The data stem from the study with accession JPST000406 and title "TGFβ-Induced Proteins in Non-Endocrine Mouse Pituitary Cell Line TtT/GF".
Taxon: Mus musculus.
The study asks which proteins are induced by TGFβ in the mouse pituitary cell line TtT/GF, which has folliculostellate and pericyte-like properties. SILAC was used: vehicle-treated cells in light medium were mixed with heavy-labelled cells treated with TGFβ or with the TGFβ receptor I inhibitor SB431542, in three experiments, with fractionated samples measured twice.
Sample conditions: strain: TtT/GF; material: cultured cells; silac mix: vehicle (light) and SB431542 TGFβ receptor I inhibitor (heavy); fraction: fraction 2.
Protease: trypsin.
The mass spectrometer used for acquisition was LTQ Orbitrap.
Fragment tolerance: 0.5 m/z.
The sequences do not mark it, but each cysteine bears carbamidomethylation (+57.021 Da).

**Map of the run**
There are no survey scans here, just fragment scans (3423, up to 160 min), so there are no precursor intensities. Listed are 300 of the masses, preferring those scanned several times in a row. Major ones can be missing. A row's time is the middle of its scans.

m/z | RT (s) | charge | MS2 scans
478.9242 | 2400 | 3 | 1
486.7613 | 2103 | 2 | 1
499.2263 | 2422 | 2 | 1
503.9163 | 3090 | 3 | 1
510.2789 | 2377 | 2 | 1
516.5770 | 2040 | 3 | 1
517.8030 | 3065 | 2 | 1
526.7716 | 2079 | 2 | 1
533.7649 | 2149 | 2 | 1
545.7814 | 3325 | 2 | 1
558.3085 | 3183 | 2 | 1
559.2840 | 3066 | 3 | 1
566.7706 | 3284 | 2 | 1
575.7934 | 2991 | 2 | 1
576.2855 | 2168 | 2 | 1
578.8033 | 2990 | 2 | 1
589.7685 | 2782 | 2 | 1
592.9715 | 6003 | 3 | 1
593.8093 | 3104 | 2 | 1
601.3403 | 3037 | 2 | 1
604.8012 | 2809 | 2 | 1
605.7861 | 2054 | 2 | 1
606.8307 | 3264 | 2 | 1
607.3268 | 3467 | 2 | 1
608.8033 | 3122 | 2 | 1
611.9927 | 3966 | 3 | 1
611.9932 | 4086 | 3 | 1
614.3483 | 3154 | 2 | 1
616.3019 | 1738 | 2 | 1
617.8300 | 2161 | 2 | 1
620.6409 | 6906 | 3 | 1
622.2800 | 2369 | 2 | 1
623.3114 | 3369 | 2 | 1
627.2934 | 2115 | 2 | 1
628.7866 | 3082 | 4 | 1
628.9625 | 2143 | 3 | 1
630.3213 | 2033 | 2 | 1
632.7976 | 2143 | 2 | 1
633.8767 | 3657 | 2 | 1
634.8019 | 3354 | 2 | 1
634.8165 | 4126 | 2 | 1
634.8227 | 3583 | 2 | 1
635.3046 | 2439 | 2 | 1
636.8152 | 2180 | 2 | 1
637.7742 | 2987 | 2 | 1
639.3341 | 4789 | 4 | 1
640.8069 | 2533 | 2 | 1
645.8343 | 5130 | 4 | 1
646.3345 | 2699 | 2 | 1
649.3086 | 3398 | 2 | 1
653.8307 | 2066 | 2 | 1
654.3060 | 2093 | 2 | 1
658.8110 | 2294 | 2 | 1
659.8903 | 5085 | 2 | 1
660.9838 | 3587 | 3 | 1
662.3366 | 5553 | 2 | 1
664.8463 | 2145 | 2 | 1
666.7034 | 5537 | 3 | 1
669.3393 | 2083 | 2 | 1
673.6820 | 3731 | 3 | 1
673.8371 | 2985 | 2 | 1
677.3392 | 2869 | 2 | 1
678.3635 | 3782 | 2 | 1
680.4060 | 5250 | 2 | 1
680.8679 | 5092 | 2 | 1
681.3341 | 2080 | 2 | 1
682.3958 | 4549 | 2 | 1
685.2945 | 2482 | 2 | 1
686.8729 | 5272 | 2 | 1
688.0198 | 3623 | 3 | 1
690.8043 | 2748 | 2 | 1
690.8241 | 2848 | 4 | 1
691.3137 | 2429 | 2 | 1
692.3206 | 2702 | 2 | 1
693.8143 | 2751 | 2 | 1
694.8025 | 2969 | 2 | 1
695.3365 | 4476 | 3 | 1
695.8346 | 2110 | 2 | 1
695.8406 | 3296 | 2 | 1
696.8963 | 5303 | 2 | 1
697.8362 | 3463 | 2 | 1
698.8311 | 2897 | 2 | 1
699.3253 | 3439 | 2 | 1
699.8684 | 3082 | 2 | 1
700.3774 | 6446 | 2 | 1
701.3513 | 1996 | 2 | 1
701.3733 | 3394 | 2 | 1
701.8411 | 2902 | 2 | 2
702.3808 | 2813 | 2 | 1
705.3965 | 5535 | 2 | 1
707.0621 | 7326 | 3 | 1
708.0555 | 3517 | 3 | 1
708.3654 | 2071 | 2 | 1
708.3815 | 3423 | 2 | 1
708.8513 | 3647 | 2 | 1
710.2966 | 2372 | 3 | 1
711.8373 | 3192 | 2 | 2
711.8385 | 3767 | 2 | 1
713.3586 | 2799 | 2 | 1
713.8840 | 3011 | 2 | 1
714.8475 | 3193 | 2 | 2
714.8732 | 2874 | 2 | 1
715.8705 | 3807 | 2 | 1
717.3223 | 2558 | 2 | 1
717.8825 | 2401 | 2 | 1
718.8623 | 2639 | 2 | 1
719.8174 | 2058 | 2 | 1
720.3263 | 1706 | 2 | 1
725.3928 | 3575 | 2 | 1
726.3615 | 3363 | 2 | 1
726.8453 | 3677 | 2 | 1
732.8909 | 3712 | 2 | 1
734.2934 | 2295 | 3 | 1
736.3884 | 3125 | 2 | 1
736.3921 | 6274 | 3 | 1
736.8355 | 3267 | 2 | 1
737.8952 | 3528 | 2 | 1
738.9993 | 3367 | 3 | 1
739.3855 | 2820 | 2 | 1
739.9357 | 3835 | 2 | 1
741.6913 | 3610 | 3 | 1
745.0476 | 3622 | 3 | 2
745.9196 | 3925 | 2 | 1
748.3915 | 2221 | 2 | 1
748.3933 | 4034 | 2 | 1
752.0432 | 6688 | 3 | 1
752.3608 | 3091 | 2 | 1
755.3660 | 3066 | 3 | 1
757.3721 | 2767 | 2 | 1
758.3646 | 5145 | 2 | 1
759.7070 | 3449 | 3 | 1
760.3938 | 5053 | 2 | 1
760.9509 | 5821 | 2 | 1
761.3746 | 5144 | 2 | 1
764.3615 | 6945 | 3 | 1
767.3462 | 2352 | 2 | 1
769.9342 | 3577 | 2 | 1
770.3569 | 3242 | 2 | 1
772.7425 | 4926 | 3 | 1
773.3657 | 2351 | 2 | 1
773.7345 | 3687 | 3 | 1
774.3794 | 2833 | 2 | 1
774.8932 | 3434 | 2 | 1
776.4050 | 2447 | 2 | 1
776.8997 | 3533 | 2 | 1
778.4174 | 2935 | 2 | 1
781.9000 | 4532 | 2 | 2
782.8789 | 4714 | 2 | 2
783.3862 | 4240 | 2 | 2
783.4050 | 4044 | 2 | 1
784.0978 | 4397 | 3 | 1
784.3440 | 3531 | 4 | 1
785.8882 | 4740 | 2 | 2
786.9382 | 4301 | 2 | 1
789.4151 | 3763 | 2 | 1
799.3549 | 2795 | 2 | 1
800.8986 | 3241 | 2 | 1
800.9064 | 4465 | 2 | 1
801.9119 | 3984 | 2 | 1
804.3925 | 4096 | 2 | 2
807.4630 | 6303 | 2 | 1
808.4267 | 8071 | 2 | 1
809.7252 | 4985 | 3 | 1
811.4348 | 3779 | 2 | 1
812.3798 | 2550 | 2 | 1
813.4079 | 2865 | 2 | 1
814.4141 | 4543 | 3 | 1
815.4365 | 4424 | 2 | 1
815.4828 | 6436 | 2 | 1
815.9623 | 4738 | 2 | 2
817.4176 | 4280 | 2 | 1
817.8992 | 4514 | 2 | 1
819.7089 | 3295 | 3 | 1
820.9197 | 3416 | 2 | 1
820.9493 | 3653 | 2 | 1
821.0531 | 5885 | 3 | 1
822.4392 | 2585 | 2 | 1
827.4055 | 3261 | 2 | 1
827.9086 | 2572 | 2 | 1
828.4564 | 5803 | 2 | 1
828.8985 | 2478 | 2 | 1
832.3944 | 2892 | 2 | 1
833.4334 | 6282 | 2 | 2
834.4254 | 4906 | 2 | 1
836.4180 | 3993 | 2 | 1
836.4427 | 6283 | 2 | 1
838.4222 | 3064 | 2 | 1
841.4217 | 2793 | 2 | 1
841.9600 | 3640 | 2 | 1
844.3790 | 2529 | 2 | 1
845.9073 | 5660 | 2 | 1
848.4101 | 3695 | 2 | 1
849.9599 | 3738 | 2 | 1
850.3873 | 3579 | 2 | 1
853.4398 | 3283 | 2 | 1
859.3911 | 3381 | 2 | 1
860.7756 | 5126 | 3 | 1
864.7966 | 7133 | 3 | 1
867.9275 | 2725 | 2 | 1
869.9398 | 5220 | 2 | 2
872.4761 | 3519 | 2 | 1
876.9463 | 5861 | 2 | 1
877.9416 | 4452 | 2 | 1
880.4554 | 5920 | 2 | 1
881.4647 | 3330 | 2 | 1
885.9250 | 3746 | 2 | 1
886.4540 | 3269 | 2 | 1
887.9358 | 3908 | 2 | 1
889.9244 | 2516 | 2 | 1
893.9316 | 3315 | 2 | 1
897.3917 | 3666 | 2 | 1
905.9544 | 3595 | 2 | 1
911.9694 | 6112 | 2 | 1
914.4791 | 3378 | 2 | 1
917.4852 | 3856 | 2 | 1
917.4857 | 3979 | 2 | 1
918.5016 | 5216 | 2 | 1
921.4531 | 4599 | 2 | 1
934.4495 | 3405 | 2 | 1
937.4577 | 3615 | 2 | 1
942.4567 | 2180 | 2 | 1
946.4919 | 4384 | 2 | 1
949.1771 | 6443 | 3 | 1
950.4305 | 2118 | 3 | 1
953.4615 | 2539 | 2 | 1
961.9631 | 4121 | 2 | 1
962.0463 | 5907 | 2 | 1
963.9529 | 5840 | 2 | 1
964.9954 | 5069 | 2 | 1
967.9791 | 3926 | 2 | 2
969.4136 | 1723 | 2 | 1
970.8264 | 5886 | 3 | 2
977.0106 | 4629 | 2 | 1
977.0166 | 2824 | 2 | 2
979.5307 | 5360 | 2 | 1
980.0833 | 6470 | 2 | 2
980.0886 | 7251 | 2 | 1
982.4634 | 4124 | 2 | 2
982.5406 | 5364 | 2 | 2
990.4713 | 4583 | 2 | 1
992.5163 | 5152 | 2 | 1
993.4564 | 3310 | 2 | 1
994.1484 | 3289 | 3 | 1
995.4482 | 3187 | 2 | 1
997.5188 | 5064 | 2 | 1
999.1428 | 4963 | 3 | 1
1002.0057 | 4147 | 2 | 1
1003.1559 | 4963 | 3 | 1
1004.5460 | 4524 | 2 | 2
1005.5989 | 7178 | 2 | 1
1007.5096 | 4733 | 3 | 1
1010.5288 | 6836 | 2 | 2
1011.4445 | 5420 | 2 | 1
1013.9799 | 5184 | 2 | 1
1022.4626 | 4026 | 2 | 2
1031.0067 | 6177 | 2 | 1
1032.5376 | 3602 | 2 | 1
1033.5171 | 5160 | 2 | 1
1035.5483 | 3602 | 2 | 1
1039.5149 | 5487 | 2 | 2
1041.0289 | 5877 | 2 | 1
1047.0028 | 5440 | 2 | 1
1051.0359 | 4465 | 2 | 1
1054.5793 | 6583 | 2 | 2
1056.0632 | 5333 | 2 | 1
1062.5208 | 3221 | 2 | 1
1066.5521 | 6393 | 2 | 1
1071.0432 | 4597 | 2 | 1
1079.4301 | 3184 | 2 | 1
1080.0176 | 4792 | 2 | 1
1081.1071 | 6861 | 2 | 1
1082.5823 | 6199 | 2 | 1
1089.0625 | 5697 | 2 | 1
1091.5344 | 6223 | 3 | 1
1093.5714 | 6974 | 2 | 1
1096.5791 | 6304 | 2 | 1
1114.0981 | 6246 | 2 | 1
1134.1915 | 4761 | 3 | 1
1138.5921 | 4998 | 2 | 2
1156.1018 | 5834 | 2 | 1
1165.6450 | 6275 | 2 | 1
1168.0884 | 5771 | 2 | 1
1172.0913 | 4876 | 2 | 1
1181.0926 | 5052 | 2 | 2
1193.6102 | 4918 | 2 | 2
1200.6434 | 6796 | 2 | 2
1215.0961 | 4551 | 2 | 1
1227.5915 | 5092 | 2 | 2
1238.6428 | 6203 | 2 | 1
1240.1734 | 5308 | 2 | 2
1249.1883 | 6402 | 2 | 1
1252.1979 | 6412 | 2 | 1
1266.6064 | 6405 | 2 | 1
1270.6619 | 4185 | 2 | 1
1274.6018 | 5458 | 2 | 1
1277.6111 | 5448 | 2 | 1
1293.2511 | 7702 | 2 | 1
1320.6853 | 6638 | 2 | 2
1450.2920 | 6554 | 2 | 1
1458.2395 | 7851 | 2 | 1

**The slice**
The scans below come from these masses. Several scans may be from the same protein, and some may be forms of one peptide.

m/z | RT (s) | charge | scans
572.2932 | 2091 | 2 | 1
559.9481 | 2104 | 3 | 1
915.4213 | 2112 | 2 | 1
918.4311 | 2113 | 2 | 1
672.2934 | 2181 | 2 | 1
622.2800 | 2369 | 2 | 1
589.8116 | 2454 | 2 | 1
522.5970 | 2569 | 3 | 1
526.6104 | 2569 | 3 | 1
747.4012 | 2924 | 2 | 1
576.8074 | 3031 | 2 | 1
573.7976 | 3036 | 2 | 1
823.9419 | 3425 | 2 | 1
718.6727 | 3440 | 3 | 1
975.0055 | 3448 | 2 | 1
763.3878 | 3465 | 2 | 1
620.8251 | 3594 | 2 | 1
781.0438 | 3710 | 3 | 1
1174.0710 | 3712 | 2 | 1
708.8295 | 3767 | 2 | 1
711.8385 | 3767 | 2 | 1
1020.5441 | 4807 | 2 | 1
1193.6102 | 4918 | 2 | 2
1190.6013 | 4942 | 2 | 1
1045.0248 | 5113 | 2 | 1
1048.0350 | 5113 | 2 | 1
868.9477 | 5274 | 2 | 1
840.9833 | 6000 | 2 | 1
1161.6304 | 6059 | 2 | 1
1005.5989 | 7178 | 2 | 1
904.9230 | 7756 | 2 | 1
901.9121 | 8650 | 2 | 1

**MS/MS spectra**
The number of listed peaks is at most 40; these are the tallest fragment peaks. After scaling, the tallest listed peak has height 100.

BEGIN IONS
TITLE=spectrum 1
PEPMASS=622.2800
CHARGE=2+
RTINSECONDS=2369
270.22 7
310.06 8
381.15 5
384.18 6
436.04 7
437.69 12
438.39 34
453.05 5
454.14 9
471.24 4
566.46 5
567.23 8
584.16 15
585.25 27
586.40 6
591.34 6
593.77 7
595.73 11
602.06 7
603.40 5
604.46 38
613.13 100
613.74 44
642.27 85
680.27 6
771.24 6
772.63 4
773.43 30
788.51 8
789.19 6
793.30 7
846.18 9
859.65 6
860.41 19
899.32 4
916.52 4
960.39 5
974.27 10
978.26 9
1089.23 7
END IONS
Peaks accounted for: [(310.06, "y2+"), (381.15, "y3+"), (438.39, "y4+"), (585.25, "y5+"), (642.27, "y6+"), (773.43, "y7+"), (860.41, "y8+"), (974.27, "y9+"), (1089.23, "y10+"), (593.77, "y11++"), (270.22, "b3+"), (384.18, "b4+"), (471.24, "b5+"), (602.06, "b6+"), (567.23, "y5-H2O+"), (453.05, "b5-H2O+"), (454.14, "b5-NH3+"), (584.16, "b6-H2O+"), (789.19, "b8-NH3+"), (846.18, "b9-NH3+"), (613.13, "p-H2O++"), (586.40, "y5+ iso1")]
Candidate sequences:
* GPDNSMGFGAER(+6): 0.99
From: Cold shock domain-containing protein E1 (Csde1, Q91W50)

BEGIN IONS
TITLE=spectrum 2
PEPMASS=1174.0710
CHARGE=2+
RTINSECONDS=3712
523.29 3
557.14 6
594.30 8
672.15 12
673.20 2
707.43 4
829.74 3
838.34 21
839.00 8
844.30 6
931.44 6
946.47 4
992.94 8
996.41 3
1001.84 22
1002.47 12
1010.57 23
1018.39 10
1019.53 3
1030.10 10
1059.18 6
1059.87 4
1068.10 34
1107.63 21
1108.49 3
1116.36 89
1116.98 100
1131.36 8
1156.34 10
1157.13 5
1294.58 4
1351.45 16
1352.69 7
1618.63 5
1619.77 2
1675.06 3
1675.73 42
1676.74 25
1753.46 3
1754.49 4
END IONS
Peaks accounted for: [(523.29, "y4+"), (594.30, "y5+"), (707.43, "y6+"), (844.30, "y7+"), (931.44, "y8+"), (1018.39, "y9+"), (1131.36, "y10+"), (1294.58, "y11+"), (1351.45, "y12+"), (1618.63, "y15+"), (1675.73, "y16+"), (838.34, "y16++"), (946.47, "y18++"), (1010.57, "y19++"), (1068.10, "y20++"), (1116.98, "y21++"), (557.14, "b5+"), (672.15, "b6+"), (996.41, "b10+"), (1107.63, "y21-H2O++"), (1001.84, "y19-H2O++ or y19-NH3++"), (673.20, "b6+ iso1"), (1019.53, "y9+ iso1"), (1619.77, "y15+ iso1"), (1676.74, "y16+ iso1")]
Candidate sequences:
* DPDQTDGPGLGYLSSHIANVER(+6): 0.99
From: Gelsolin (Gsn, P13020)

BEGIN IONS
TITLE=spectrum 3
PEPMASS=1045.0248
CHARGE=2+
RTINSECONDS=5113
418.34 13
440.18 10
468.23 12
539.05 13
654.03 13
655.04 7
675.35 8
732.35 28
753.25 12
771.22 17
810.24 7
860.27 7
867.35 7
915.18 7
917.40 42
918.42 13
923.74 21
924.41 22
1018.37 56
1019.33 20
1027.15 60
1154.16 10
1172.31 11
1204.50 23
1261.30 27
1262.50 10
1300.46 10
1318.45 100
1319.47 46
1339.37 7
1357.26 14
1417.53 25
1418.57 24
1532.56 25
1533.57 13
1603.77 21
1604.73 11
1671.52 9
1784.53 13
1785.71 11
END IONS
Peaks accounted for: [(418.34, "y4+"), (675.35, "y7+"), (732.35, "y8+"), (860.27, "y9+"), (917.40, "y10+"), (1018.37, "y11+"), (1204.50, "y12+"), (1261.30, "y13+"), (1318.45, "y14+"), (1417.53, "y15+"), (1532.56, "y16+"), (1603.77, "y17+"), (923.74, "y19++"), (771.22, "b7+"), (1172.31, "b11+"), (1357.26, "b13+"), (1671.52, "b17+"), (1784.53, "b18+"), (1300.46, "y14-H2O+"), (468.23, "b4-H2O+"), (539.05, "b5-H2O+"), (654.03, "b6-H2O+"), (753.25, "b7-H2O+"), (810.24, "b8-H2O+"), (867.35, "b9-H2O+"), (1154.16, "b11-H2O+"), (1339.37, "b13-H2O+"), (655.04, "b6-H2O+ iso1"), (918.42, "y10+ iso1"), (1019.33, "y11+ iso1"), (1319.47, "y14+ iso1"), (1418.57, "y15+ iso1"), (1533.57, "y16+ iso1"), (1604.73, "y17+ iso1"), (1785.71, "b18+ iso1")]
Candidate sequences:
* EIGWADVGGWTGQGGSILGTK: 0.99
From: ATP-dependent 6-phosphofructokinase, platelet type (Pfkp, Q9WUA3)

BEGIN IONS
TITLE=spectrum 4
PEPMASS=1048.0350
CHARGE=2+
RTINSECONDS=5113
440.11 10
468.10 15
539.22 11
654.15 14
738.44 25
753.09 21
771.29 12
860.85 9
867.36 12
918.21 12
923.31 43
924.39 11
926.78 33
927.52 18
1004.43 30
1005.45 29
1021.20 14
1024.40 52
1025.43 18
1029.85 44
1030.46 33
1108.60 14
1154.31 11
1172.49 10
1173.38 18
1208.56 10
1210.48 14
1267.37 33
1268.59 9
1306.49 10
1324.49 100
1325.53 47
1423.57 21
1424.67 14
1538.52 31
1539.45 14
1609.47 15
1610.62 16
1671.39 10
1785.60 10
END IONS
Compared with scan 3, this peptide measures about 6.02 Da heavier. Recurring here: scan 3's b7+ and b11+. Moved by the same mass: that scan's y8+ to 738.44, y10+ to 923.31, y11+ to 1024.40, y12+ to 1210.48, y13+ to 1267.37.
Peaks accounted for: [(738.44, "y8+"), (923.31, "y10+"), (1024.40, "y11+"), (1210.48, "y12+"), (1267.37, "y13+"), (1324.49, "y14+"), (1423.57, "y15+"), (1538.52, "y16+"), (926.78, "y19++"), (771.29, "b7+"), (1172.49, "b11+"), (1306.49, "y14-H2O+"), (468.10, "b4-H2O+"), (539.22, "b5-H2O+"), (654.15, "b6-H2O+"), (753.09, "b7-H2O+"), (867.36, "b9-H2O+"), (1154.31, "b11-H2O+"), (924.39, "y10+ iso1"), (1025.43, "y11+ iso1"), (1325.53, "y14+ iso1"), (1424.67, "y15+ iso1"), (1539.45, "y16+ iso1")]
Candidate sequences:
* EIGWADVGGWTGQGGSILGTK(+6): 0.99
From: ATP-dependent 6-phosphofructokinase, platelet type (Pfkp, Q9WUA3)

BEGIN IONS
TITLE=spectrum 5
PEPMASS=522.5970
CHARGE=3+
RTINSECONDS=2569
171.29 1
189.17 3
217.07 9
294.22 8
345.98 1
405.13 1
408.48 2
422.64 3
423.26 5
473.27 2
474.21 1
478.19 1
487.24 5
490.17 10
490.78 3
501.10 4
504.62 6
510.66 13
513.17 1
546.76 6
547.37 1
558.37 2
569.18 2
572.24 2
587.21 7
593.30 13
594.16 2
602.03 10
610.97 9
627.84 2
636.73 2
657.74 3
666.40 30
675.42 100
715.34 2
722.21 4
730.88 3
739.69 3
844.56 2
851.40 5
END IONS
Peaks accounted for: [(294.22, "y2+"), (423.26, "y3+"), (593.30, "y5+"), (722.21, "y6+"), (851.40, "y7+"), (490.17, "y8++"), (546.76, "y9++"), (610.97, "y10++"), (675.42, "y11++"), (217.07, "b2+"), (587.21, "b5+"), (715.34, "b6+"), (422.64, "b7++"), (487.24, "b8++"), (636.73, "b11++"), (602.03, "y10-H2O++"), (666.40, "y11-H2O++"), (730.88, "y12-H2O++"), (189.17, "a2+"), (594.16, "y5+ iso1")]
Candidate sequences:
* SEEQLKEEGIEFK: 0.99
From: Dihydrolipoyl dehydrogenase, mitochondrial (Dld, O08749)

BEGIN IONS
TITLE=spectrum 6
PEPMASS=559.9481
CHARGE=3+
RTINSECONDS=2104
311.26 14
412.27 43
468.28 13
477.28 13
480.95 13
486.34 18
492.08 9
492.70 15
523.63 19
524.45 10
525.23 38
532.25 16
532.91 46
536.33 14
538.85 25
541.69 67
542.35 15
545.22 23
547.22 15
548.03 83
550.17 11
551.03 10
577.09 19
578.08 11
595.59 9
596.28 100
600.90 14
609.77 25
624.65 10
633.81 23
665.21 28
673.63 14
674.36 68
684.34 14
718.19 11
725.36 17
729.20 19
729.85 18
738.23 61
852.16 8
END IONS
Peaks accounted for: [(311.26, "y3+"), (412.27, "y4+"), (525.23, "y5+"), (596.28, "y6+"), (725.36, "y7+"), (480.95, "y9++"), (545.22, "y10++"), (609.77, "y11++"), (674.36, "y12++"), (738.23, "y13++"), (492.70, "y13+++"), (718.19, "b6+"), (852.16, "b7+"), (477.28, "b8++"), (541.69, "b9++"), (577.09, "b10++"), (633.81, "b11++"), (684.34, "b12++"), (468.28, "b8-H2O++"), (532.91, "b9-H2O++")]
Candidate sequences:
* DSQEEEK(+6)TEALTSAK(+6): 0.99
From: Gelsolin (Gsn, P13020)

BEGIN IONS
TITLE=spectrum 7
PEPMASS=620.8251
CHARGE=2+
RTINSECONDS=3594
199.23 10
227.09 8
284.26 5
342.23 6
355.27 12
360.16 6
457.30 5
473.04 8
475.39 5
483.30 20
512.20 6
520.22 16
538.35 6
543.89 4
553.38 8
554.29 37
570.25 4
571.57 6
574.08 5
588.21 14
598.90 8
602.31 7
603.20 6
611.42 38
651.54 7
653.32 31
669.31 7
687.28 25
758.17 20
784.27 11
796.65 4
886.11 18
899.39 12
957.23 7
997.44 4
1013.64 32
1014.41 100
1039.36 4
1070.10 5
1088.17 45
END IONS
Peaks accounted for: [(284.26, "y2+"), (355.27, "y3+"), (483.30, "y4+"), (554.29, "y5+"), (653.32, "y6+"), (784.27, "y7+"), (899.39, "y8+"), (1014.41, "y9+"), (227.09, "b2+"), (342.23, "b3+"), (457.30, "b4+"), (588.21, "b5+"), (687.28, "b6+"), (758.17, "b7+"), (886.11, "b8+"), (957.23, "b9+"), (1088.17, "b10+"), (997.44, "y9-NH3+"), (570.25, "b5-H2O+"), (669.31, "b6-H2O+"), (199.23, "a2+"), (611.42, "p-H2O++")]
Candidate sequences:
* LIDDMVAQAMK(+6): 0.99
From: Isocitrate dehydrogenase [NADP] cytoplasmic (Idh1, O88844)

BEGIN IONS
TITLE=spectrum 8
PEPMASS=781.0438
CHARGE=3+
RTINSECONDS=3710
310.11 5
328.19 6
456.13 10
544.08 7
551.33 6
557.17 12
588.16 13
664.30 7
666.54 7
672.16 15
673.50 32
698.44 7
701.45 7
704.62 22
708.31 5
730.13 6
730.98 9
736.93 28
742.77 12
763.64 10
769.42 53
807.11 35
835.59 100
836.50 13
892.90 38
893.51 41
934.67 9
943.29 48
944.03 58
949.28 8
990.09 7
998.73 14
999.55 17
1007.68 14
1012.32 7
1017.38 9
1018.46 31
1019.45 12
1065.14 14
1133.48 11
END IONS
Compared with scan 2, the neutral mass is about 6.02 Da lighter. The peaks in common include that scan's b5+ and b6+. Moved by the same mass, divided by the ion's charge: scan 2's y5+ to 588.16, y6+ to 701.45, y9+ to 1012.32, y16++ to 835.59, y18++ to 943.29.
Peaks accounted for: [(588.16, "y5+"), (701.45, "y6+"), (1012.32, "y9+"), (673.50, "y12++"), (730.13, "y13++"), (807.11, "y15++"), (835.59, "y16++"), (892.90, "y17++"), (943.29, "y18++"), (1007.68, "y19++"), (1065.14, "y20++"), (742.77, "y21+++"), (328.19, "b3+"), (456.13, "b4+"), (557.17, "b5+"), (672.16, "b6+"), (664.30, "y12-H2O++"), (934.67, "y18-H2O++"), (998.73, "y19-H2O++"), (310.11, "b3-H2O+")]
Candidate sequences:
* DPDQTDGPGLGYLSSHIANVER: 0.99
From: Gelsolin (Gsn, P13020)

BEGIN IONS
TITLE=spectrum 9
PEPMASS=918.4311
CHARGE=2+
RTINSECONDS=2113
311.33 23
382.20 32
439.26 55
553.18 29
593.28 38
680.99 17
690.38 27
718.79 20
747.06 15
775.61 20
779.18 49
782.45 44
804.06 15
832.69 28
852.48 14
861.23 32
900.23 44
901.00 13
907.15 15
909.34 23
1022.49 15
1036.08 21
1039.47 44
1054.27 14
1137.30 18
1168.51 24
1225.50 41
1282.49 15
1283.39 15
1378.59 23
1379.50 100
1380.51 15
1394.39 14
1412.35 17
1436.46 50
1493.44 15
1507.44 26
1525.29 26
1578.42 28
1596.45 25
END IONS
Peaks accounted for: [(311.33, "y3+"), (553.18, "y5+"), (782.45, "y7+"), (1039.47, "y9+"), (1168.51, "y10+"), (1225.50, "y11+"), (1282.49, "y12+"), (1379.50, "y13+"), (690.38, "y13++"), (1436.46, "y14+"), (718.79, "y14++"), (1493.44, "y15+"), (775.61, "y16++"), (832.69, "y18++"), (861.23, "y19++"), (1054.27, "b14+"), (1283.39, "b16+"), (1412.35, "b17+"), (1525.29, "b18+"), (1596.45, "b19+"), (1022.49, "y9-NH3+"), (852.48, "y19-H2O++"), (382.20, "b7-H2O+"), (779.18, "b12-H2O+"), (907.15, "b13-H2O+"), (1137.30, "b15-H2O+"), (1394.39, "b17-H2O+"), (1507.44, "b18-H2O+"), (1578.42, "b19-H2O+"), (909.34, "p-H2O++"), (1380.51, "y13+ iso1")]
Candidate sequences:
* GGGGGGGGPGGEQETQELASK(+6): 0.99
From: Transcriptional regulator protein Pur-beta (Purb, O35295)

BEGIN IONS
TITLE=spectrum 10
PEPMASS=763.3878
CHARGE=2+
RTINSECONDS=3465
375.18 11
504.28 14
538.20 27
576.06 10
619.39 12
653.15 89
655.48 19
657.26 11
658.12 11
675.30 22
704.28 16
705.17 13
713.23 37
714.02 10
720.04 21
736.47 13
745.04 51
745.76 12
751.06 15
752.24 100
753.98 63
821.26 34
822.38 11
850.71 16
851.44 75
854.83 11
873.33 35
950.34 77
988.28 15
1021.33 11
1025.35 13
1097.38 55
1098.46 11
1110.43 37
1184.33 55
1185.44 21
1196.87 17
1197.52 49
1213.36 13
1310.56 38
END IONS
Peaks accounted for: [(538.20, "y4+"), (653.15, "y5+"), (752.24, "y6+"), (851.44, "y7+"), (950.34, "y8+"), (1110.43, "y9+"), (1197.52, "y10+"), (1310.56, "y11+"), (720.04, "y12++"), (576.06, "b5+"), (675.30, "b6+"), (873.33, "b8+"), (988.28, "b9+"), (657.26, "b6-H2O+"), (658.12, "b6-NH3+"), (753.98, "p-H2O++")]
Candidate sequences:
* SQLSCVVVDDIER(+6): 0.99
From: Vesicle-fusing ATPase (Nsf, P46460)

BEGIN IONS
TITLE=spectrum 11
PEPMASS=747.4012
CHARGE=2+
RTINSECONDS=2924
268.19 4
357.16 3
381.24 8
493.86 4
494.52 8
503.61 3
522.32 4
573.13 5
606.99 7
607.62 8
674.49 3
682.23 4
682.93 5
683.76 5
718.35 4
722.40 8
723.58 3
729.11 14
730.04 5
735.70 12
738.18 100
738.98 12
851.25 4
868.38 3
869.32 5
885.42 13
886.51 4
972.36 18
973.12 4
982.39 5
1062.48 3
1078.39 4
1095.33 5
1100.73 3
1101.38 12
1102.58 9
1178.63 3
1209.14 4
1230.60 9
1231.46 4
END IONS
Peaks accounted for: [(268.19, "y2+"), (381.24, "y3+"), (607.62, "y5+"), (722.40, "y6+"), (885.42, "y7+"), (972.36, "y8+"), (1101.38, "y9+"), (1230.60, "y10+"), (682.93, "y11++"), (522.32, "b4+"), (868.38, "y7-NH3+"), (869.32, "b7-H2O+"), (982.39, "b8-H2O+"), (1095.33, "b9-H2O+"), (738.18, "p-H2O++"), (723.58, "y6+ iso1"), (886.51, "y7+ iso1"), (1102.58, "y9+ iso1"), (1231.46, "y10+ iso1")]
Candidate sequences:
* EK(+6)EESYDLILSR(+6): 0.99
From: Glutathione S-transferase A4 (Gsta4, P24472)

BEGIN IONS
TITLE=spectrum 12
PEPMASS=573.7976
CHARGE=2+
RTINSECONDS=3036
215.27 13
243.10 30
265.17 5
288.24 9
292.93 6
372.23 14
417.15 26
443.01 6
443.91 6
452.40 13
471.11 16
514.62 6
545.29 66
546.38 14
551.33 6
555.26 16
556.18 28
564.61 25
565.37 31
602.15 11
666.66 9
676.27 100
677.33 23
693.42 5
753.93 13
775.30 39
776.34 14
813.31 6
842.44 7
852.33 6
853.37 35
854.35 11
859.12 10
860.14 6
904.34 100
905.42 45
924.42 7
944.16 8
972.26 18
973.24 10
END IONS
Peaks accounted for: [(288.24, "y2+"), (417.15, "y3+"), (545.29, "y4+"), (676.27, "y5+"), (775.30, "y6+"), (904.34, "y7+"), (243.10, "b2+"), (372.23, "b3+"), (471.11, "b4+"), (602.15, "b5+"), (972.26, "b8+"), (564.61, "p-H2O++"), (546.38, "y4+ iso1"), (677.33, "y5+ iso1"), (776.34, "y6+ iso1"), (905.42, "y7+ iso1"), (973.24, "b8+ iso1")]
Candidate sequences:
* LEEVMQELR: 0.99
From: Coronin-1B (Coro1b, Q9WUM3)

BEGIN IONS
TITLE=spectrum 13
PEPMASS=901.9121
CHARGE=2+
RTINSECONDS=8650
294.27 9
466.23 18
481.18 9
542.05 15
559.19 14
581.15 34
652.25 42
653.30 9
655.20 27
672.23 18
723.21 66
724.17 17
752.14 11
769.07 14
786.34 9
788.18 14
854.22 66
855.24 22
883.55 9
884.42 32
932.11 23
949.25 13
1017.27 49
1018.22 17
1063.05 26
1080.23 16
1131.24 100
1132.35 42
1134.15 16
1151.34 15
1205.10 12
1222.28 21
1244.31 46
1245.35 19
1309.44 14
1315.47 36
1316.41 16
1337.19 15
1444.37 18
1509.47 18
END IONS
Peaks accounted for: [(294.27, "y2+"), (466.23, "y4+"), (581.15, "y5+"), (652.25, "y6+"), (723.21, "y7+"), (854.22, "y8+"), (1017.27, "y9+"), (1131.24, "y10+"), (1244.31, "y11+"), (1315.47, "y12+"), (1444.37, "y13+"), (788.18, "y14++"), (559.19, "b5+"), (672.23, "b6+"), (786.34, "b7+"), (949.25, "b8+"), (1080.23, "b9+"), (1151.34, "b10+"), (1222.28, "b11+"), (1337.19, "b12+"), (1509.47, "b14+"), (542.05, "b5-NH3+"), (655.20, "b6-NH3+"), (769.07, "b7-NH3+"), (1309.44, "a12+"), (653.30, "y6+ iso1"), (724.17, "y7+ iso1"), (855.24, "y8+ iso1"), (1018.22, "y9+ iso1"), (1132.35, "y10+ iso1"), (1245.35, "y11+ iso1"), (1316.41, "y12+ iso1")]
Candidate sequences:
* LNMEAINYMAADGDFK: 0.99
From: Galectin-1 (Lgals1, P16045)

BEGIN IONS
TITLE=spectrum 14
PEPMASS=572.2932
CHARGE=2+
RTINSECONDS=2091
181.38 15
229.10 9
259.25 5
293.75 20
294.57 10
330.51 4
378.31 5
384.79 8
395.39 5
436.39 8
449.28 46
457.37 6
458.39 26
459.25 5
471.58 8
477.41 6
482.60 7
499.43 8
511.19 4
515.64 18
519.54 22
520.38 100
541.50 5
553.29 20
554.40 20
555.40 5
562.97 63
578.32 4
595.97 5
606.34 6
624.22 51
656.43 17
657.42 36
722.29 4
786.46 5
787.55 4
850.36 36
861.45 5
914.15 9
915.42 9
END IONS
Peaks accounted for: [(520.38, "y4+"), (657.42, "y5+"), (786.46, "y6+"), (915.42, "y7+"), (458.39, "y7++"), (515.64, "y8++"), (229.10, "b2+"), (624.22, "b5+"), (850.36, "b7+"), (384.79, "y6-H2O++"), (449.28, "y7-H2O++"), (606.34, "b5-H2O+"), (562.97, "p-H2O++")]
Candidate sequences:
* LDEEHPELR(+6): 0.99
From: Secernin-1 (Scrn1, Q9CZC8)

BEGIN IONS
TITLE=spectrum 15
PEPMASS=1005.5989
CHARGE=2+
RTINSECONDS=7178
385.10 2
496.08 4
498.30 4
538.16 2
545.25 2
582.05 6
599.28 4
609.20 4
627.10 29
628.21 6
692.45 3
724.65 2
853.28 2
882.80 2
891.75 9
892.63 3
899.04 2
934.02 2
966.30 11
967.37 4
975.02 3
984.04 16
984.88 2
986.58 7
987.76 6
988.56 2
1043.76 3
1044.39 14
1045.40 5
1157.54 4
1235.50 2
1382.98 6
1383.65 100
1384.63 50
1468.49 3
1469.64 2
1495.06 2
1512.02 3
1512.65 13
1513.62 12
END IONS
Peaks accounted for: [(1044.39, "y10+"), (1157.54, "y11+"), (1383.65, "y13+"), (692.45, "y13++"), (1512.65, "y14+"), (385.10, "b4+"), (498.30, "b5+"), (627.10, "b6+"), (853.28, "b8+"), (966.30, "b9+"), (609.20, "b6-H2O+"), (599.28, "a6+"), (628.21, "b6+ iso1"), (967.37, "b9+ iso1"), (1384.63, "y13+ iso1"), (1513.62, "y14+ iso1")]
Candidate sequences:
* LAEALEPELPLALAEAILK(+6): 0.90
From: Protein adenylyltransferase SelO, mitochondrial (Selenoo, Q9DBC0)

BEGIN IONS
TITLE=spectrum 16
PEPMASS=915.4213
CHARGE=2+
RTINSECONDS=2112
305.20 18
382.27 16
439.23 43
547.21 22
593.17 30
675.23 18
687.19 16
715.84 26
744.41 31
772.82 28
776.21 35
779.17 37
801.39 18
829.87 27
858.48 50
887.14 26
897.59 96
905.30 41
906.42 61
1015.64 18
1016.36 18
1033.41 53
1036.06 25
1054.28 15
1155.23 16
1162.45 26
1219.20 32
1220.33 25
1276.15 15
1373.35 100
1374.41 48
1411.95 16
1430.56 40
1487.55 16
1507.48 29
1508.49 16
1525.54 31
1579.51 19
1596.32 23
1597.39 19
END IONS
Relative to scan 9, this peptide measures about 6.02 Da lighter. Shared peaks include scan 9's b14+ and b18+. Moved by the same mass: that scan's y3+ to 305.20, y5+ to 547.21, y7+ to 776.21, y9+ to 1033.41, y10+ to 1162.45.
Peaks accounted for: [(305.20, "y3+"), (547.21, "y5+"), (675.23, "y6+"), (776.21, "y7+"), (905.30, "y8+"), (1033.41, "y9+"), (1162.45, "y10+"), (1373.35, "y13+"), (687.19, "y13++"), (1430.56, "y14+"), (715.84, "y14++"), (1487.55, "y15+"), (744.41, "y15++"), (772.82, "y16++"), (801.39, "y17++"), (829.87, "y18++"), (858.48, "y19++"), (1054.28, "b14+"), (1155.23, "b15+"), (1525.54, "b18+"), (1016.36, "y9-NH3+"), (593.17, "b10-H2O+"), (779.17, "b12-H2O+"), (1507.48, "b18-H2O+"), (1579.51, "b19-NH3+"), (906.42, "p-H2O++"), (1374.41, "y13+ iso1")]
Candidate sequences:
* GGGGGGGGPGGEQETQELASK: 0.99
From: Transcriptional regulator protein Pur-beta (Purb, O35295)

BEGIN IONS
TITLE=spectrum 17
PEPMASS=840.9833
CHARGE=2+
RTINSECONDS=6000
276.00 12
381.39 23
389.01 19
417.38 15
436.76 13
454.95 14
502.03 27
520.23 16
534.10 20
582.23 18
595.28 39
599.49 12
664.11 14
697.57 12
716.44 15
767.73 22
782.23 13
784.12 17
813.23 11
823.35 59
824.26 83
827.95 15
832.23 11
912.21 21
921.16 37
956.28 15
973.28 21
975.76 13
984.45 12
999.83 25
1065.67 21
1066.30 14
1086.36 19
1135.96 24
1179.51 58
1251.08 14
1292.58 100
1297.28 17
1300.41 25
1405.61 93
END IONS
Peaks accounted for: [(595.28, "y5+"), (1179.51, "y10+"), (1292.58, "y11+"), (1405.61, "y12+"), (767.73, "y13++"), (276.00, "b2+"), (389.01, "b3+"), (502.03, "b4+"), (973.28, "b8+"), (1086.36, "b9+"), (1300.41, "b11+"), (956.28, "b8-NH3+")]
Candidate sequences:
* FQILNDEIITILDK(+6): 0.99
From: Cytoplasmic FMR1-interacting protein 1 (Cyfip1, Q7TMB8)

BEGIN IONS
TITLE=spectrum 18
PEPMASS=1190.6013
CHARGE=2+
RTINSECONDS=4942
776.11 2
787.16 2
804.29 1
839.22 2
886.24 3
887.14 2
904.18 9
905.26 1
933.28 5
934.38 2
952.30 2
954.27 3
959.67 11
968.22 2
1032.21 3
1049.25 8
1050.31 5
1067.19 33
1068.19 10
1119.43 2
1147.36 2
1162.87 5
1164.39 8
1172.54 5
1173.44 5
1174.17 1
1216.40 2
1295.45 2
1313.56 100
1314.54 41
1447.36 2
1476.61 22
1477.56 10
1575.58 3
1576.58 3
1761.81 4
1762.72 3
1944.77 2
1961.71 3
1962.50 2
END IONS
Peaks accounted for: [(804.29, "y7+"), (933.28, "y8+"), (1032.21, "y9+"), (1119.43, "y10+"), (1216.40, "y11+"), (1313.56, "y12+"), (1476.61, "y13+"), (1575.58, "y14+"), (1761.81, "y16+"), (904.18, "b8+"), (1067.19, "b9+"), (1164.39, "b10+"), (1576.58, "b14+"), (1961.71, "b18+"), (1295.45, "y12-H2O+"), (886.24, "b8-H2O+"), (1049.25, "b9-H2O+"), (1147.36, "b10-NH3+"), (1944.77, "b18-NH3+"), (905.26, "b8+ iso1"), (934.38, "y8+ iso1"), (1068.19, "b9+ iso1"), (1314.54, "y12+ iso1"), (1477.56, "y13+ iso1"), (1762.72, "y16+ iso1")]
Candidate sequences:
* YQVLDGEVYPPSVEQASVLMR: 0.99
From: Prostaglandin G/H synthase 1 (Ptgs1, P22437)

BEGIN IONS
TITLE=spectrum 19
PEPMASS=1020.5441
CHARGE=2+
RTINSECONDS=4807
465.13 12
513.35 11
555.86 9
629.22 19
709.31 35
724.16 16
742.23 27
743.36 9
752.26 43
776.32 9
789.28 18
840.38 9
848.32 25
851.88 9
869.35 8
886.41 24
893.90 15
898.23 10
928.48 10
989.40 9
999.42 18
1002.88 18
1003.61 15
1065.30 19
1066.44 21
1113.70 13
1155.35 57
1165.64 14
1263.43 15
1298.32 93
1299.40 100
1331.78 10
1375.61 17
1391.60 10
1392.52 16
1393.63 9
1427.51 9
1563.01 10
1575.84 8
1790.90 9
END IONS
Peaks accounted for: [(513.35, "y4+"), (789.28, "y6+"), (1298.32, "y11+"), (1427.51, "y12+"), (742.23, "b7+"), (724.16, "b7-H2O+"), (743.36, "b7+ iso1")]
Candidate sequences:
* ILIDTGEPSVPEYISCLK(+6): 0.35
From: Endoribonuclease LACTB2 (Lactb2, Q99KR3), if the peptide is right

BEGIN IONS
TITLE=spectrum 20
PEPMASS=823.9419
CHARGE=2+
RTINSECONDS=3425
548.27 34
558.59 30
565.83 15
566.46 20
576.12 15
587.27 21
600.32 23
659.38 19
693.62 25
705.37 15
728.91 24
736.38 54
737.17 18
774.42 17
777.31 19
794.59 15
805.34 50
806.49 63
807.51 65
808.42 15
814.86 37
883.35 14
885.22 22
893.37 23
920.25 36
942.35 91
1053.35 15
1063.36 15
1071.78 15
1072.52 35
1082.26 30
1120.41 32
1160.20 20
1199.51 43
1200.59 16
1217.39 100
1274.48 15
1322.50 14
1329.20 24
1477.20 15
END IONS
Peaks accounted for: [(736.38, "y7+"), (807.51, "y8+"), (920.25, "y9+"), (1120.41, "y11+"), (1217.39, "y12+"), (1274.48, "y13+"), (774.42, "y16++"), (1322.50, "b14+"), (893.37, "b10-H2O+"), (1063.36, "b12-H2O+"), (883.35, "a10+"), (814.86, "p-H2O++"), (808.42, "y8+ iso1")]
Candidate sequences:
* VSEGGPAEIAGLQIGDK(+6): 0.99
From: Tax1-binding protein 3 (Tax1bp3, Q9DBG9)

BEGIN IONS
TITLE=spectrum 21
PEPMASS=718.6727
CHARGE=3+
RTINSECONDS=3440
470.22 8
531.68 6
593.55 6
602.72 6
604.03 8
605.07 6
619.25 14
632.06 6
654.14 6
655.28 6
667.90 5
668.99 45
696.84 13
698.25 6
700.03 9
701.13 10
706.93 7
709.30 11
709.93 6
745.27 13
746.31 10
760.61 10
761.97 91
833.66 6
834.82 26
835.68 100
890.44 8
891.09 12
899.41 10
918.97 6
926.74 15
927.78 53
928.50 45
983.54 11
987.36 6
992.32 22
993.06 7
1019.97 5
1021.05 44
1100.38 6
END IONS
Peaks accounted for: [(470.22, "y4+"), (698.25, "y6+"), (987.36, "y8+"), (1100.38, "y9+"), (668.99, "y11++"), (761.97, "y13++"), (835.68, "y14++"), (927.78, "y16++"), (1021.05, "y18++"), (890.44, "y15-H2O++"), (918.97, "y16-H2O++"), (983.54, "y17-H2O++"), (619.25, "y10++ or y16+++"), (899.41, "y15++ or b9-H2O+"), (992.32, "y17++ or b18-H2O++")]
Candidate sequences:
* LGEGQFGEVHLCEVEGMEK(+6): 0.99
From: Discoidin domain-containing receptor 2 (Ddr2, Q62371)

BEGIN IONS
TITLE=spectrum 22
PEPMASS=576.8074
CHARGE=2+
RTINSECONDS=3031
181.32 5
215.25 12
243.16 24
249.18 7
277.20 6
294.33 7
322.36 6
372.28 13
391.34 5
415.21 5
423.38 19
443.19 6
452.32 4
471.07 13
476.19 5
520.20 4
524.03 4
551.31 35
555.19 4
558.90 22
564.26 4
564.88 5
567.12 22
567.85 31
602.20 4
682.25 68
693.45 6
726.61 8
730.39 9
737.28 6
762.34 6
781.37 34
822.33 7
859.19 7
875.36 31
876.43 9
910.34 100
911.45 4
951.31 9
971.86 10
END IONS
Relative to scan 12, this peptide measures about 6.02 Da heavier. Shared peaks include that scan's b2+, b3+, b4+ and b5+. Moved by the same mass: scan 12's y2+ to 294.33, y3+ to 423.38, y4+ to 551.31, y5+ to 682.25, y6+ to 781.37.
Peaks accounted for: [(181.32, "y1+"), (294.33, "y2+"), (423.38, "y3+"), (551.31, "y4+"), (682.25, "y5+"), (781.37, "y6+"), (391.34, "y6++"), (910.34, "y7+"), (520.20, "y8++"), (243.16, "b2+"), (372.28, "b3+"), (471.07, "b4+"), (602.20, "b5+"), (730.39, "b6+"), (859.19, "b7+"), (277.20, "y2-NH3+"), (215.25, "a2+"), (443.19, "a4+"), (567.85, "p-H2O++"), (911.45, "y7+ iso1")]
Candidate sequences:
* LEEVMQELR(+6): 0.99
From: Coronin-1B (Coro1b, Q9WUM3)

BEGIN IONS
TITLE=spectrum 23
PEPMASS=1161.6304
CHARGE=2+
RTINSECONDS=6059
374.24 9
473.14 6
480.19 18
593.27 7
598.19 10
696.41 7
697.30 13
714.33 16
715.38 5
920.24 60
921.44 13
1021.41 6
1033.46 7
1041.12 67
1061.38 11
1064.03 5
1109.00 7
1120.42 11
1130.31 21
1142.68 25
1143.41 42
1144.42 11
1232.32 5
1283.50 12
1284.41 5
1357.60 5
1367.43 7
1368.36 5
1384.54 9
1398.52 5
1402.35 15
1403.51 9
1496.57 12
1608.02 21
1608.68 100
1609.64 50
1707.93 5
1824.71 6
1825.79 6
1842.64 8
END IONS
Peaks accounted for: [(480.19, "y4+"), (593.27, "y5+"), (920.24, "y8+"), (1033.46, "y9+"), (1120.42, "y10+"), (1283.50, "y11+"), (1398.52, "y12+"), (1608.68, "y14+"), (1707.93, "y15+"), (1041.12, "y18++"), (714.33, "b6+"), (1402.35, "b12+"), (1842.64, "b16+"), (598.19, "b5-NH3+"), (696.41, "b6-H2O+"), (697.30, "b6-NH3+"), (1021.41, "b9-H2O+"), (1384.54, "b12-H2O+"), (1824.71, "b16-H2O+"), (715.38, "b6+ iso1"), (1284.41, "y11+ iso1"), (1403.51, "b12+ iso1"), (1609.64, "y14+ iso1")]
Candidate sequences:
* QLPEFVPLDYSIPTEIPVMK(+6): 0.99
From: Large ribosomal subunit protein mL65 (Mrps30, Q9D0G0)

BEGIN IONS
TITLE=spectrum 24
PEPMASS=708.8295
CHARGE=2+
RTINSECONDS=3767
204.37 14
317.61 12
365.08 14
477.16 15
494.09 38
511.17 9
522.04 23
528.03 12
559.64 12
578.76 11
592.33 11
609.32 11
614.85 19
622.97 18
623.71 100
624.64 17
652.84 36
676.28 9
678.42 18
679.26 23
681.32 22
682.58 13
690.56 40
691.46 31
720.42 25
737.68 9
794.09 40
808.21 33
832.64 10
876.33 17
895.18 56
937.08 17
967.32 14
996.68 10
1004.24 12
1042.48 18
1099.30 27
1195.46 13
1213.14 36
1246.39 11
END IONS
Peaks accounted for: [(477.16, "y4+"), (592.33, "y5+"), (679.26, "y6+"), (794.09, "y7+"), (895.18, "y8+"), (1042.48, "y9+"), (1099.30, "y10+"), (1246.39, "y11+"), (623.71, "y11++"), (522.04, "b5+"), (622.97, "b6+"), (1213.14, "b11+"), (614.85, "y11-H2O++"), (1195.46, "b11-H2O+"), (494.09, "a5+")]
Candidate sequences:
* GIFGFTDSDCIGK: 0.99
From: Tryptophan--tRNA ligase, cytoplasmic (Wars1, P32921)

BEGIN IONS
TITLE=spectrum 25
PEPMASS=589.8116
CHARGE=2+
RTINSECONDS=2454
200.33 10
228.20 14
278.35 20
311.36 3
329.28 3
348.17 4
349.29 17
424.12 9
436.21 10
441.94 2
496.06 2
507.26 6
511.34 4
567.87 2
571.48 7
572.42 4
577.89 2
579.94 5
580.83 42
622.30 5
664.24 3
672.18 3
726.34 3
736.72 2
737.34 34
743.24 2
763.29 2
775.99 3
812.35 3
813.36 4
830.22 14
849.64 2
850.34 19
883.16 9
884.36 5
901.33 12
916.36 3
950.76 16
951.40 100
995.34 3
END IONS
Peaks accounted for: [(278.35, "y2+"), (349.29, "y3+"), (436.21, "y4+"), (507.26, "y5+"), (622.30, "y6+"), (737.34, "y7+"), (850.34, "y8+"), (951.40, "y9+"), (228.20, "b2+"), (329.28, "b3+"), (672.18, "b6+"), (743.24, "b7+"), (830.22, "b8+"), (901.33, "b9+"), (424.12, "b4-H2O+"), (726.34, "b7-NH3+"), (812.35, "b8-H2O+"), (813.36, "b8-NH3+"), (200.33, "a2+"), (580.83, "p-H2O++")]
Candidate sequences:
* NITLDDASAPR(+6): 0.99
From: Cold shock domain-containing protein E1 (Csde1, Q91W50)

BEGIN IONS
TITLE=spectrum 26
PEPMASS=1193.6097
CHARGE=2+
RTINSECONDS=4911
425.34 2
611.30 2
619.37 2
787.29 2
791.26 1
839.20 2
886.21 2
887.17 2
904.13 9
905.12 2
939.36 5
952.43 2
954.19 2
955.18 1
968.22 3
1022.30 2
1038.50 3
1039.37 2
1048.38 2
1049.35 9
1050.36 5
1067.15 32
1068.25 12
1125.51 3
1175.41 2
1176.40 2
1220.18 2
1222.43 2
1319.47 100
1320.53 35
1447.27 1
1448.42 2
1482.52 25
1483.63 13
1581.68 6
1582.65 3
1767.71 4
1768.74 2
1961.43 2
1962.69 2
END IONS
Against scan 18, this peptide measures about 6.02 Da heavier. The peaks in common include scan 18's b8+ and b9+. Moved by the same mass: that scan's y8+ to 939.36, y9+ to 1038.50, y10+ to 1125.51, y12+ to 1319.47, y13+ to 1482.52.
Peaks accounted for: [(425.34, "y3+"), (611.30, "y5+"), (939.36, "y8+"), (1038.50, "y9+"), (1125.51, "y10+"), (1319.47, "y12+"), (1482.52, "y13+"), (1581.68, "y14+"), (1767.71, "y16+"), (904.13, "b8+"), (1067.15, "b9+"), (787.29, "b7-H2O+"), (887.17, "b8-NH3+"), (1049.35, "b9-H2O+"), (905.12, "b8+ iso1"), (1068.25, "b9+ iso1"), (1320.53, "y12+ iso1"), (1483.63, "y13+ iso1"), (1582.65, "y14+ iso1"), (1768.74, "y16+ iso1")]
Candidate sequences:
* YQVLDGEVYPPSVEQASVLMR(+6): 0.99
From: Prostaglandin G/H synthase 1 (Ptgs1, P22437)

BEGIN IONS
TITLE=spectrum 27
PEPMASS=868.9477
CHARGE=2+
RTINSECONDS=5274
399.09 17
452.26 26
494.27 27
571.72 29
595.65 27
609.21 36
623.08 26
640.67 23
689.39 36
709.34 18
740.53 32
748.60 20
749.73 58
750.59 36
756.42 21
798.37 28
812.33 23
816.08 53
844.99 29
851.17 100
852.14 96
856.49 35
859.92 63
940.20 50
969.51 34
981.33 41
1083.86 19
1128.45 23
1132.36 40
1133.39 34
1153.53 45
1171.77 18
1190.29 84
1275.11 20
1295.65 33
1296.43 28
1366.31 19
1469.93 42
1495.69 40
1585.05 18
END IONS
Peaks accounted for: [(452.26, "y4+"), (709.34, "y6+"), (856.49, "y7+"), (969.51, "y8+"), (1295.65, "y10+"), (1495.69, "y12+"), (748.60, "y12++"), (812.33, "y13++"), (859.92, "p-H2O++")]
Candidate sequences:
* LQEAYYIFQELADK(+6): 0.99
From: Coatomer subunit epsilon (Cope, O89079)

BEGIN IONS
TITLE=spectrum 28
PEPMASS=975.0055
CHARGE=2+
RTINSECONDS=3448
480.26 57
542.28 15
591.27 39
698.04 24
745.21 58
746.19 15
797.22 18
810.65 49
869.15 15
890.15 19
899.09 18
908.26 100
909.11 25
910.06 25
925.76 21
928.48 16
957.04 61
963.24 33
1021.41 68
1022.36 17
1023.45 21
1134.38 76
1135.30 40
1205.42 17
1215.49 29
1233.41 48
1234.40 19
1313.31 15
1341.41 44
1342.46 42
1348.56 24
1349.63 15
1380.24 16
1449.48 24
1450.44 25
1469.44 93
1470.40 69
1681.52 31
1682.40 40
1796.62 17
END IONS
Peaks accounted for: [(480.26, "y4+"), (745.21, "y6+"), (908.26, "y7+"), (1021.41, "y8+"), (1134.38, "y9+"), (1233.41, "y10+"), (1348.56, "y11+"), (1449.48, "y12+"), (810.65, "y14++"), (925.76, "y16++"), (928.48, "b9+"), (1341.41, "b12+"), (1469.44, "b13+"), (1681.52, "b15+"), (1796.62, "b16+"), (899.09, "b16++"), (1215.49, "y10-H2O+"), (698.04, "b7-H2O+"), (797.22, "b8-H2O+"), (1023.45, "b10-H2O+"), (746.19, "y6+ iso1"), (909.11, "y7+ iso1"), (1022.36, "y8+ iso1"), (1135.30, "y9+ iso1"), (1234.40, "y10+ iso1"), (1342.46, "b12+ iso1"), (1349.63, "y11+ iso1"), (1450.44, "y12+ iso1"), (1470.40, "b13+ iso1"), (1682.40, "b15+ iso1")]
Candidate sequences:
* VTEGLTDVILYHQPDDK(+6): 0.99
From: Heterogeneous nuclear ribonucleoprotein Q (Syncrip, Q7TMK9)

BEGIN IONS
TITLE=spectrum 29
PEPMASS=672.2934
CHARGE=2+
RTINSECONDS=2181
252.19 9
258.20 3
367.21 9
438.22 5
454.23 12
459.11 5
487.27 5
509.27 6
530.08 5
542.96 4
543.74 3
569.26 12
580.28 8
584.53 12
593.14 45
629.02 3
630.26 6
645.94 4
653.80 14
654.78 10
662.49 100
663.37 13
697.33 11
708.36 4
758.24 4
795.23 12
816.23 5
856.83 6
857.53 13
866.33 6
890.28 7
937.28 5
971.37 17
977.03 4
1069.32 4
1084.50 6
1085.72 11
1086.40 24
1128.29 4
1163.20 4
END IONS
Peaks accounted for: [(367.21, "y2+"), (454.23, "y3+"), (569.26, "y4+"), (697.33, "y5+"), (857.53, "y6+"), (971.37, "y7+"), (1086.40, "y8+"), (593.14, "y9++"), (258.20, "b3+"), (487.27, "b5+"), (890.28, "b8+"), (1069.32, "y8-NH3+"), (630.26, "b6-NH3+"), (758.24, "b7-NH3+"), (459.11, "a5+")]
Candidate sequences:
* SAVDNCQDSWR(+6): 0.99
From: 6-phosphogluconate dehydrogenase, decarboxylating (Pgd, Q9DCD0)

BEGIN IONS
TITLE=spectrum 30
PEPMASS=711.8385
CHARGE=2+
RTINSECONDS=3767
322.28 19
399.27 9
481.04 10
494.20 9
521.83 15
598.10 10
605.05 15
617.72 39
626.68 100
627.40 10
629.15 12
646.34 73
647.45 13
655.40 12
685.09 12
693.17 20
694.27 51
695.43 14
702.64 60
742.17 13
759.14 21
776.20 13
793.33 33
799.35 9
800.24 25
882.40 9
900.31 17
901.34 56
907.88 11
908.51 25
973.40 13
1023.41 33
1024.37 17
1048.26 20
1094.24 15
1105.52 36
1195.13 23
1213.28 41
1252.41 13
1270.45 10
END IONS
Compared with scan 24, this peptide measures about 6.02 Da heavier. Recurring here: scan 24's b11+. Shifted by that mass: scan 24's y5+ to 598.10, y6+ to 685.09, y7+ to 800.24, y8+ to 901.34, y9+ to 1048.26.
Peaks accounted for: [(598.10, "y5+"), (685.09, "y6+"), (800.24, "y7+"), (901.34, "y8+"), (1048.26, "y9+"), (1105.52, "y10+"), (626.68, "y11++"), (1213.28, "b11+"), (1270.45, "b12+"), (605.05, "b6-H2O+"), (494.20, "a5+"), (1252.41, "y11+ or b12-H2O+"), (702.64, "p-H2O++")]
Candidate sequences:
* GIFGFTDSDCIGK(+6): 0.99
From: Tryptophan--tRNA ligase, cytoplasmic (Wars1, P32921)

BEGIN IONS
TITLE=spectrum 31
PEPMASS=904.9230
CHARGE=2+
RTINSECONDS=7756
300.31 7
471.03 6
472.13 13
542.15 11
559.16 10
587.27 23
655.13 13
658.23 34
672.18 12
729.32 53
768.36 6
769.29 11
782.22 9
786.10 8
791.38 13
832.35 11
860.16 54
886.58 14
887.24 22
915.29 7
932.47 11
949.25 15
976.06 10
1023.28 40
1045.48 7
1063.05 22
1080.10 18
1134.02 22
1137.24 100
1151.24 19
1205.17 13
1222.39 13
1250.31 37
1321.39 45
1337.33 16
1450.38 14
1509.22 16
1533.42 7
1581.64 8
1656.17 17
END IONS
Relative to scan 13, this peptide measures about 6.02 Da heavier. Shared peaks include scan 13's b6+, b7+, b8+, b9+, b10+, b11+, b12+ and b14+. Shifted by that mass: scan 13's y4+ to 472.13, y5+ to 587.27, y6+ to 658.23, y7+ to 729.32, y8+ to 860.16.
Peaks accounted for: [(472.13, "y4+"), (587.27, "y5+"), (658.23, "y6+"), (729.32, "y7+"), (860.16, "y8+"), (1023.28, "y9+"), (1137.24, "y10+"), (1250.31, "y11+"), (1321.39, "y12+"), (1450.38, "y13+"), (1581.64, "y14+"), (791.38, "y14++"), (559.16, "b5+"), (672.18, "b6+"), (786.10, "b7+"), (949.25, "b8+"), (1080.10, "b9+"), (1151.24, "b10+"), (1222.39, "b11+"), (1337.33, "b12+"), (1509.22, "b14+"), (782.22, "y14-H2O++"), (471.03, "b4-NH3+"), (542.15, "b5-NH3+"), (655.13, "b6-NH3+"), (768.36, "b7-H2O+"), (769.29, "b7-NH3+"), (1205.17, "b11-NH3+")]
Candidate sequences:
* LNMEAINYMAADGDFK(+6): 0.99
From: Galectin-1 (Lgals1, P16045)

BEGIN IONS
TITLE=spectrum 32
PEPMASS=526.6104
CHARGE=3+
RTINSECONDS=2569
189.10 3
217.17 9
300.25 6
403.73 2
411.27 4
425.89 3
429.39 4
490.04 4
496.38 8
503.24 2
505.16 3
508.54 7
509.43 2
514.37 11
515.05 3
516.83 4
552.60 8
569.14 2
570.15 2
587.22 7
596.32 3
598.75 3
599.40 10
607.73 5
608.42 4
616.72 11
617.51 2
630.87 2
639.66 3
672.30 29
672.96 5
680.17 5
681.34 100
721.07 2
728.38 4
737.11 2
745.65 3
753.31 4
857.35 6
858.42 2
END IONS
Relative to scan 5, this peptide measures about 12.04 Da heavier. Shared peaks include scan 5's b2+ and b5+. Moved by the same mass, divided by the ion's charge: scan 5's y8++ to 496.38, y9++ to 552.60, y10++ to 616.72, y11++ to 681.34.
Peaks accounted for: [(300.25, "y2+"), (599.40, "y5+"), (728.38, "y6+"), (857.35, "y7+"), (496.38, "y8++"), (552.60, "y9++"), (616.72, "y10++"), (681.34, "y11++"), (217.17, "b2+"), (587.22, "b5+"), (425.89, "b7++"), (411.27, "y3-H2O+"), (672.30, "y11-H2O++"), (189.10, "a2+"), (858.42, "y7+ iso1")]
Candidate sequences:
* SEEQLK(+6)EEGIEFK(+6): 0.99
From: Dihydrolipoyl dehydrogenase, mitochondrial (Dld, O08749)

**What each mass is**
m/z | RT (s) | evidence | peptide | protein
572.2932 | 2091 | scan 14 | LDEEHPELR(+6) | Scrn1
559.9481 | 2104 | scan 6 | DSQEEEK(+6)TEALTSAK(+6) | Gsn
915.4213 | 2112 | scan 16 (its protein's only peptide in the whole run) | GGGGGGGGPGGEQETQELASK | Purb (rests on one peptide)
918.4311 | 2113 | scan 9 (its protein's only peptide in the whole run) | GGGGGGGGPGGEQETQELASK(+6) | Purb (rests on one peptide)
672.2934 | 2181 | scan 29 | SAVDNCQDSWR(+6) | Pgd
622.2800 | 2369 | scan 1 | GPDNSMGFGAER(+6) | Csde1
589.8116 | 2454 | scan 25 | NITLDDASAPR(+6) | Csde1
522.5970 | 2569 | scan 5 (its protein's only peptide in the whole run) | SEEQLKEEGIEFK | Dld (rests on one peptide)
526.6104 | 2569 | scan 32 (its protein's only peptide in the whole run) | SEEQLK(+6)EEGIEFK(+6) | Dld (rests on one peptide)
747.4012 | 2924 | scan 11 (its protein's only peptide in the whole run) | EK(+6)EESYDLILSR(+6) | Gsta4 (rests on one peptide)
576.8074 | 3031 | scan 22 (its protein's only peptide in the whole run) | LEEVMQELR(+6) | Coro1b (rests on one peptide)
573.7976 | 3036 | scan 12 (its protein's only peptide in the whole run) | LEEVMQELR | Coro1b (rests on one peptide)
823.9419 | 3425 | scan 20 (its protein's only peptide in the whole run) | VSEGGPAEIAGLQIGDK(+6) | Tax1bp3 (rests on one peptide)
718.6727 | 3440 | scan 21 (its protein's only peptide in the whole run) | LGEGQFGEVHLCEVEGMEK(+6) | Ddr2 (rests on one peptide)
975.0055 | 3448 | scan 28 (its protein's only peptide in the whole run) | VTEGLTDVILYHQPDDK(+6) | Syncrip (rests on one peptide)
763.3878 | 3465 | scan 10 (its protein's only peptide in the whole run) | SQLSCVVVDDIER(+6) | Nsf (rests on one peptide)
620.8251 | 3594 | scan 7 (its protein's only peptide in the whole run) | LIDDMVAQAMK(+6) | Idh1 (rests on one peptide)
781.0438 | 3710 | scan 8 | DPDQTDGPGLGYLSSHIANVER | Gsn
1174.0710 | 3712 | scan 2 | DPDQTDGPGLGYLSSHIANVER(+6) | Gsn
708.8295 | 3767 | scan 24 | GIFGFTDSDCIGK | Wars1
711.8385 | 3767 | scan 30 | GIFGFTDSDCIGK(+6) | Wars1
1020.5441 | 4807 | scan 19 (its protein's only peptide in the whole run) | ILIDTGEPSVPEYISCLK(+6) (only a guess) | Lactb2, if the peptide is right (rests on one peptide)
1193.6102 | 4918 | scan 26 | YQVLDGEVYPPSVEQASVLMR(+6) | Ptgs1
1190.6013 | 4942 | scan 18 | YQVLDGEVYPPSVEQASVLMR | Ptgs1
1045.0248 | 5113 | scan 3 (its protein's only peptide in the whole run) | EIGWADVGGWTGQGGSILGTK | Pfkp (rests on one peptide)
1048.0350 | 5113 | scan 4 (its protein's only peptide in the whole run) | EIGWADVGGWTGQGGSILGTK(+6) | Pfkp (rests on one peptide)
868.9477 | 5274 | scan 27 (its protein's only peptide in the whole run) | LQEAYYIFQELADK(+6) | Cope (rests on one peptide)
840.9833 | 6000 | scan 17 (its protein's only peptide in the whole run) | FQILNDEIITILDK(+6) | Cyfip1 (rests on one peptide)
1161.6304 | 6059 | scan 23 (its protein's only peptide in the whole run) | QLPEFVPLDYSIPTEIPVMK(+6) | Mrps30 (rests on one peptide)
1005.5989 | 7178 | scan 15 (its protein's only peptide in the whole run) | LAEALEPELPLALAEAILK(+6) | Selenoo (rests on one peptide)
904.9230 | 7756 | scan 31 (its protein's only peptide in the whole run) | LNMEAINYMAADGDFK(+6) | Lgals1 (rests on one peptide)
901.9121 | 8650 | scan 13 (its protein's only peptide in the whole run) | LNMEAINYMAADGDFK | Lgals1 (rests on one peptide)

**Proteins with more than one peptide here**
- Scans 1 and 25: 2 peptides of Cold shock domain-containing protein E1 (Csde1, Q91W50). These scans cover residues 759-769 and 778-789 of its 798 residues.
- Scans 2, 6 and 8: 2 peptides of Gelsolin (Gsn, P13020). These scans cover residues 396-417 and 712-726 of its 780 residues.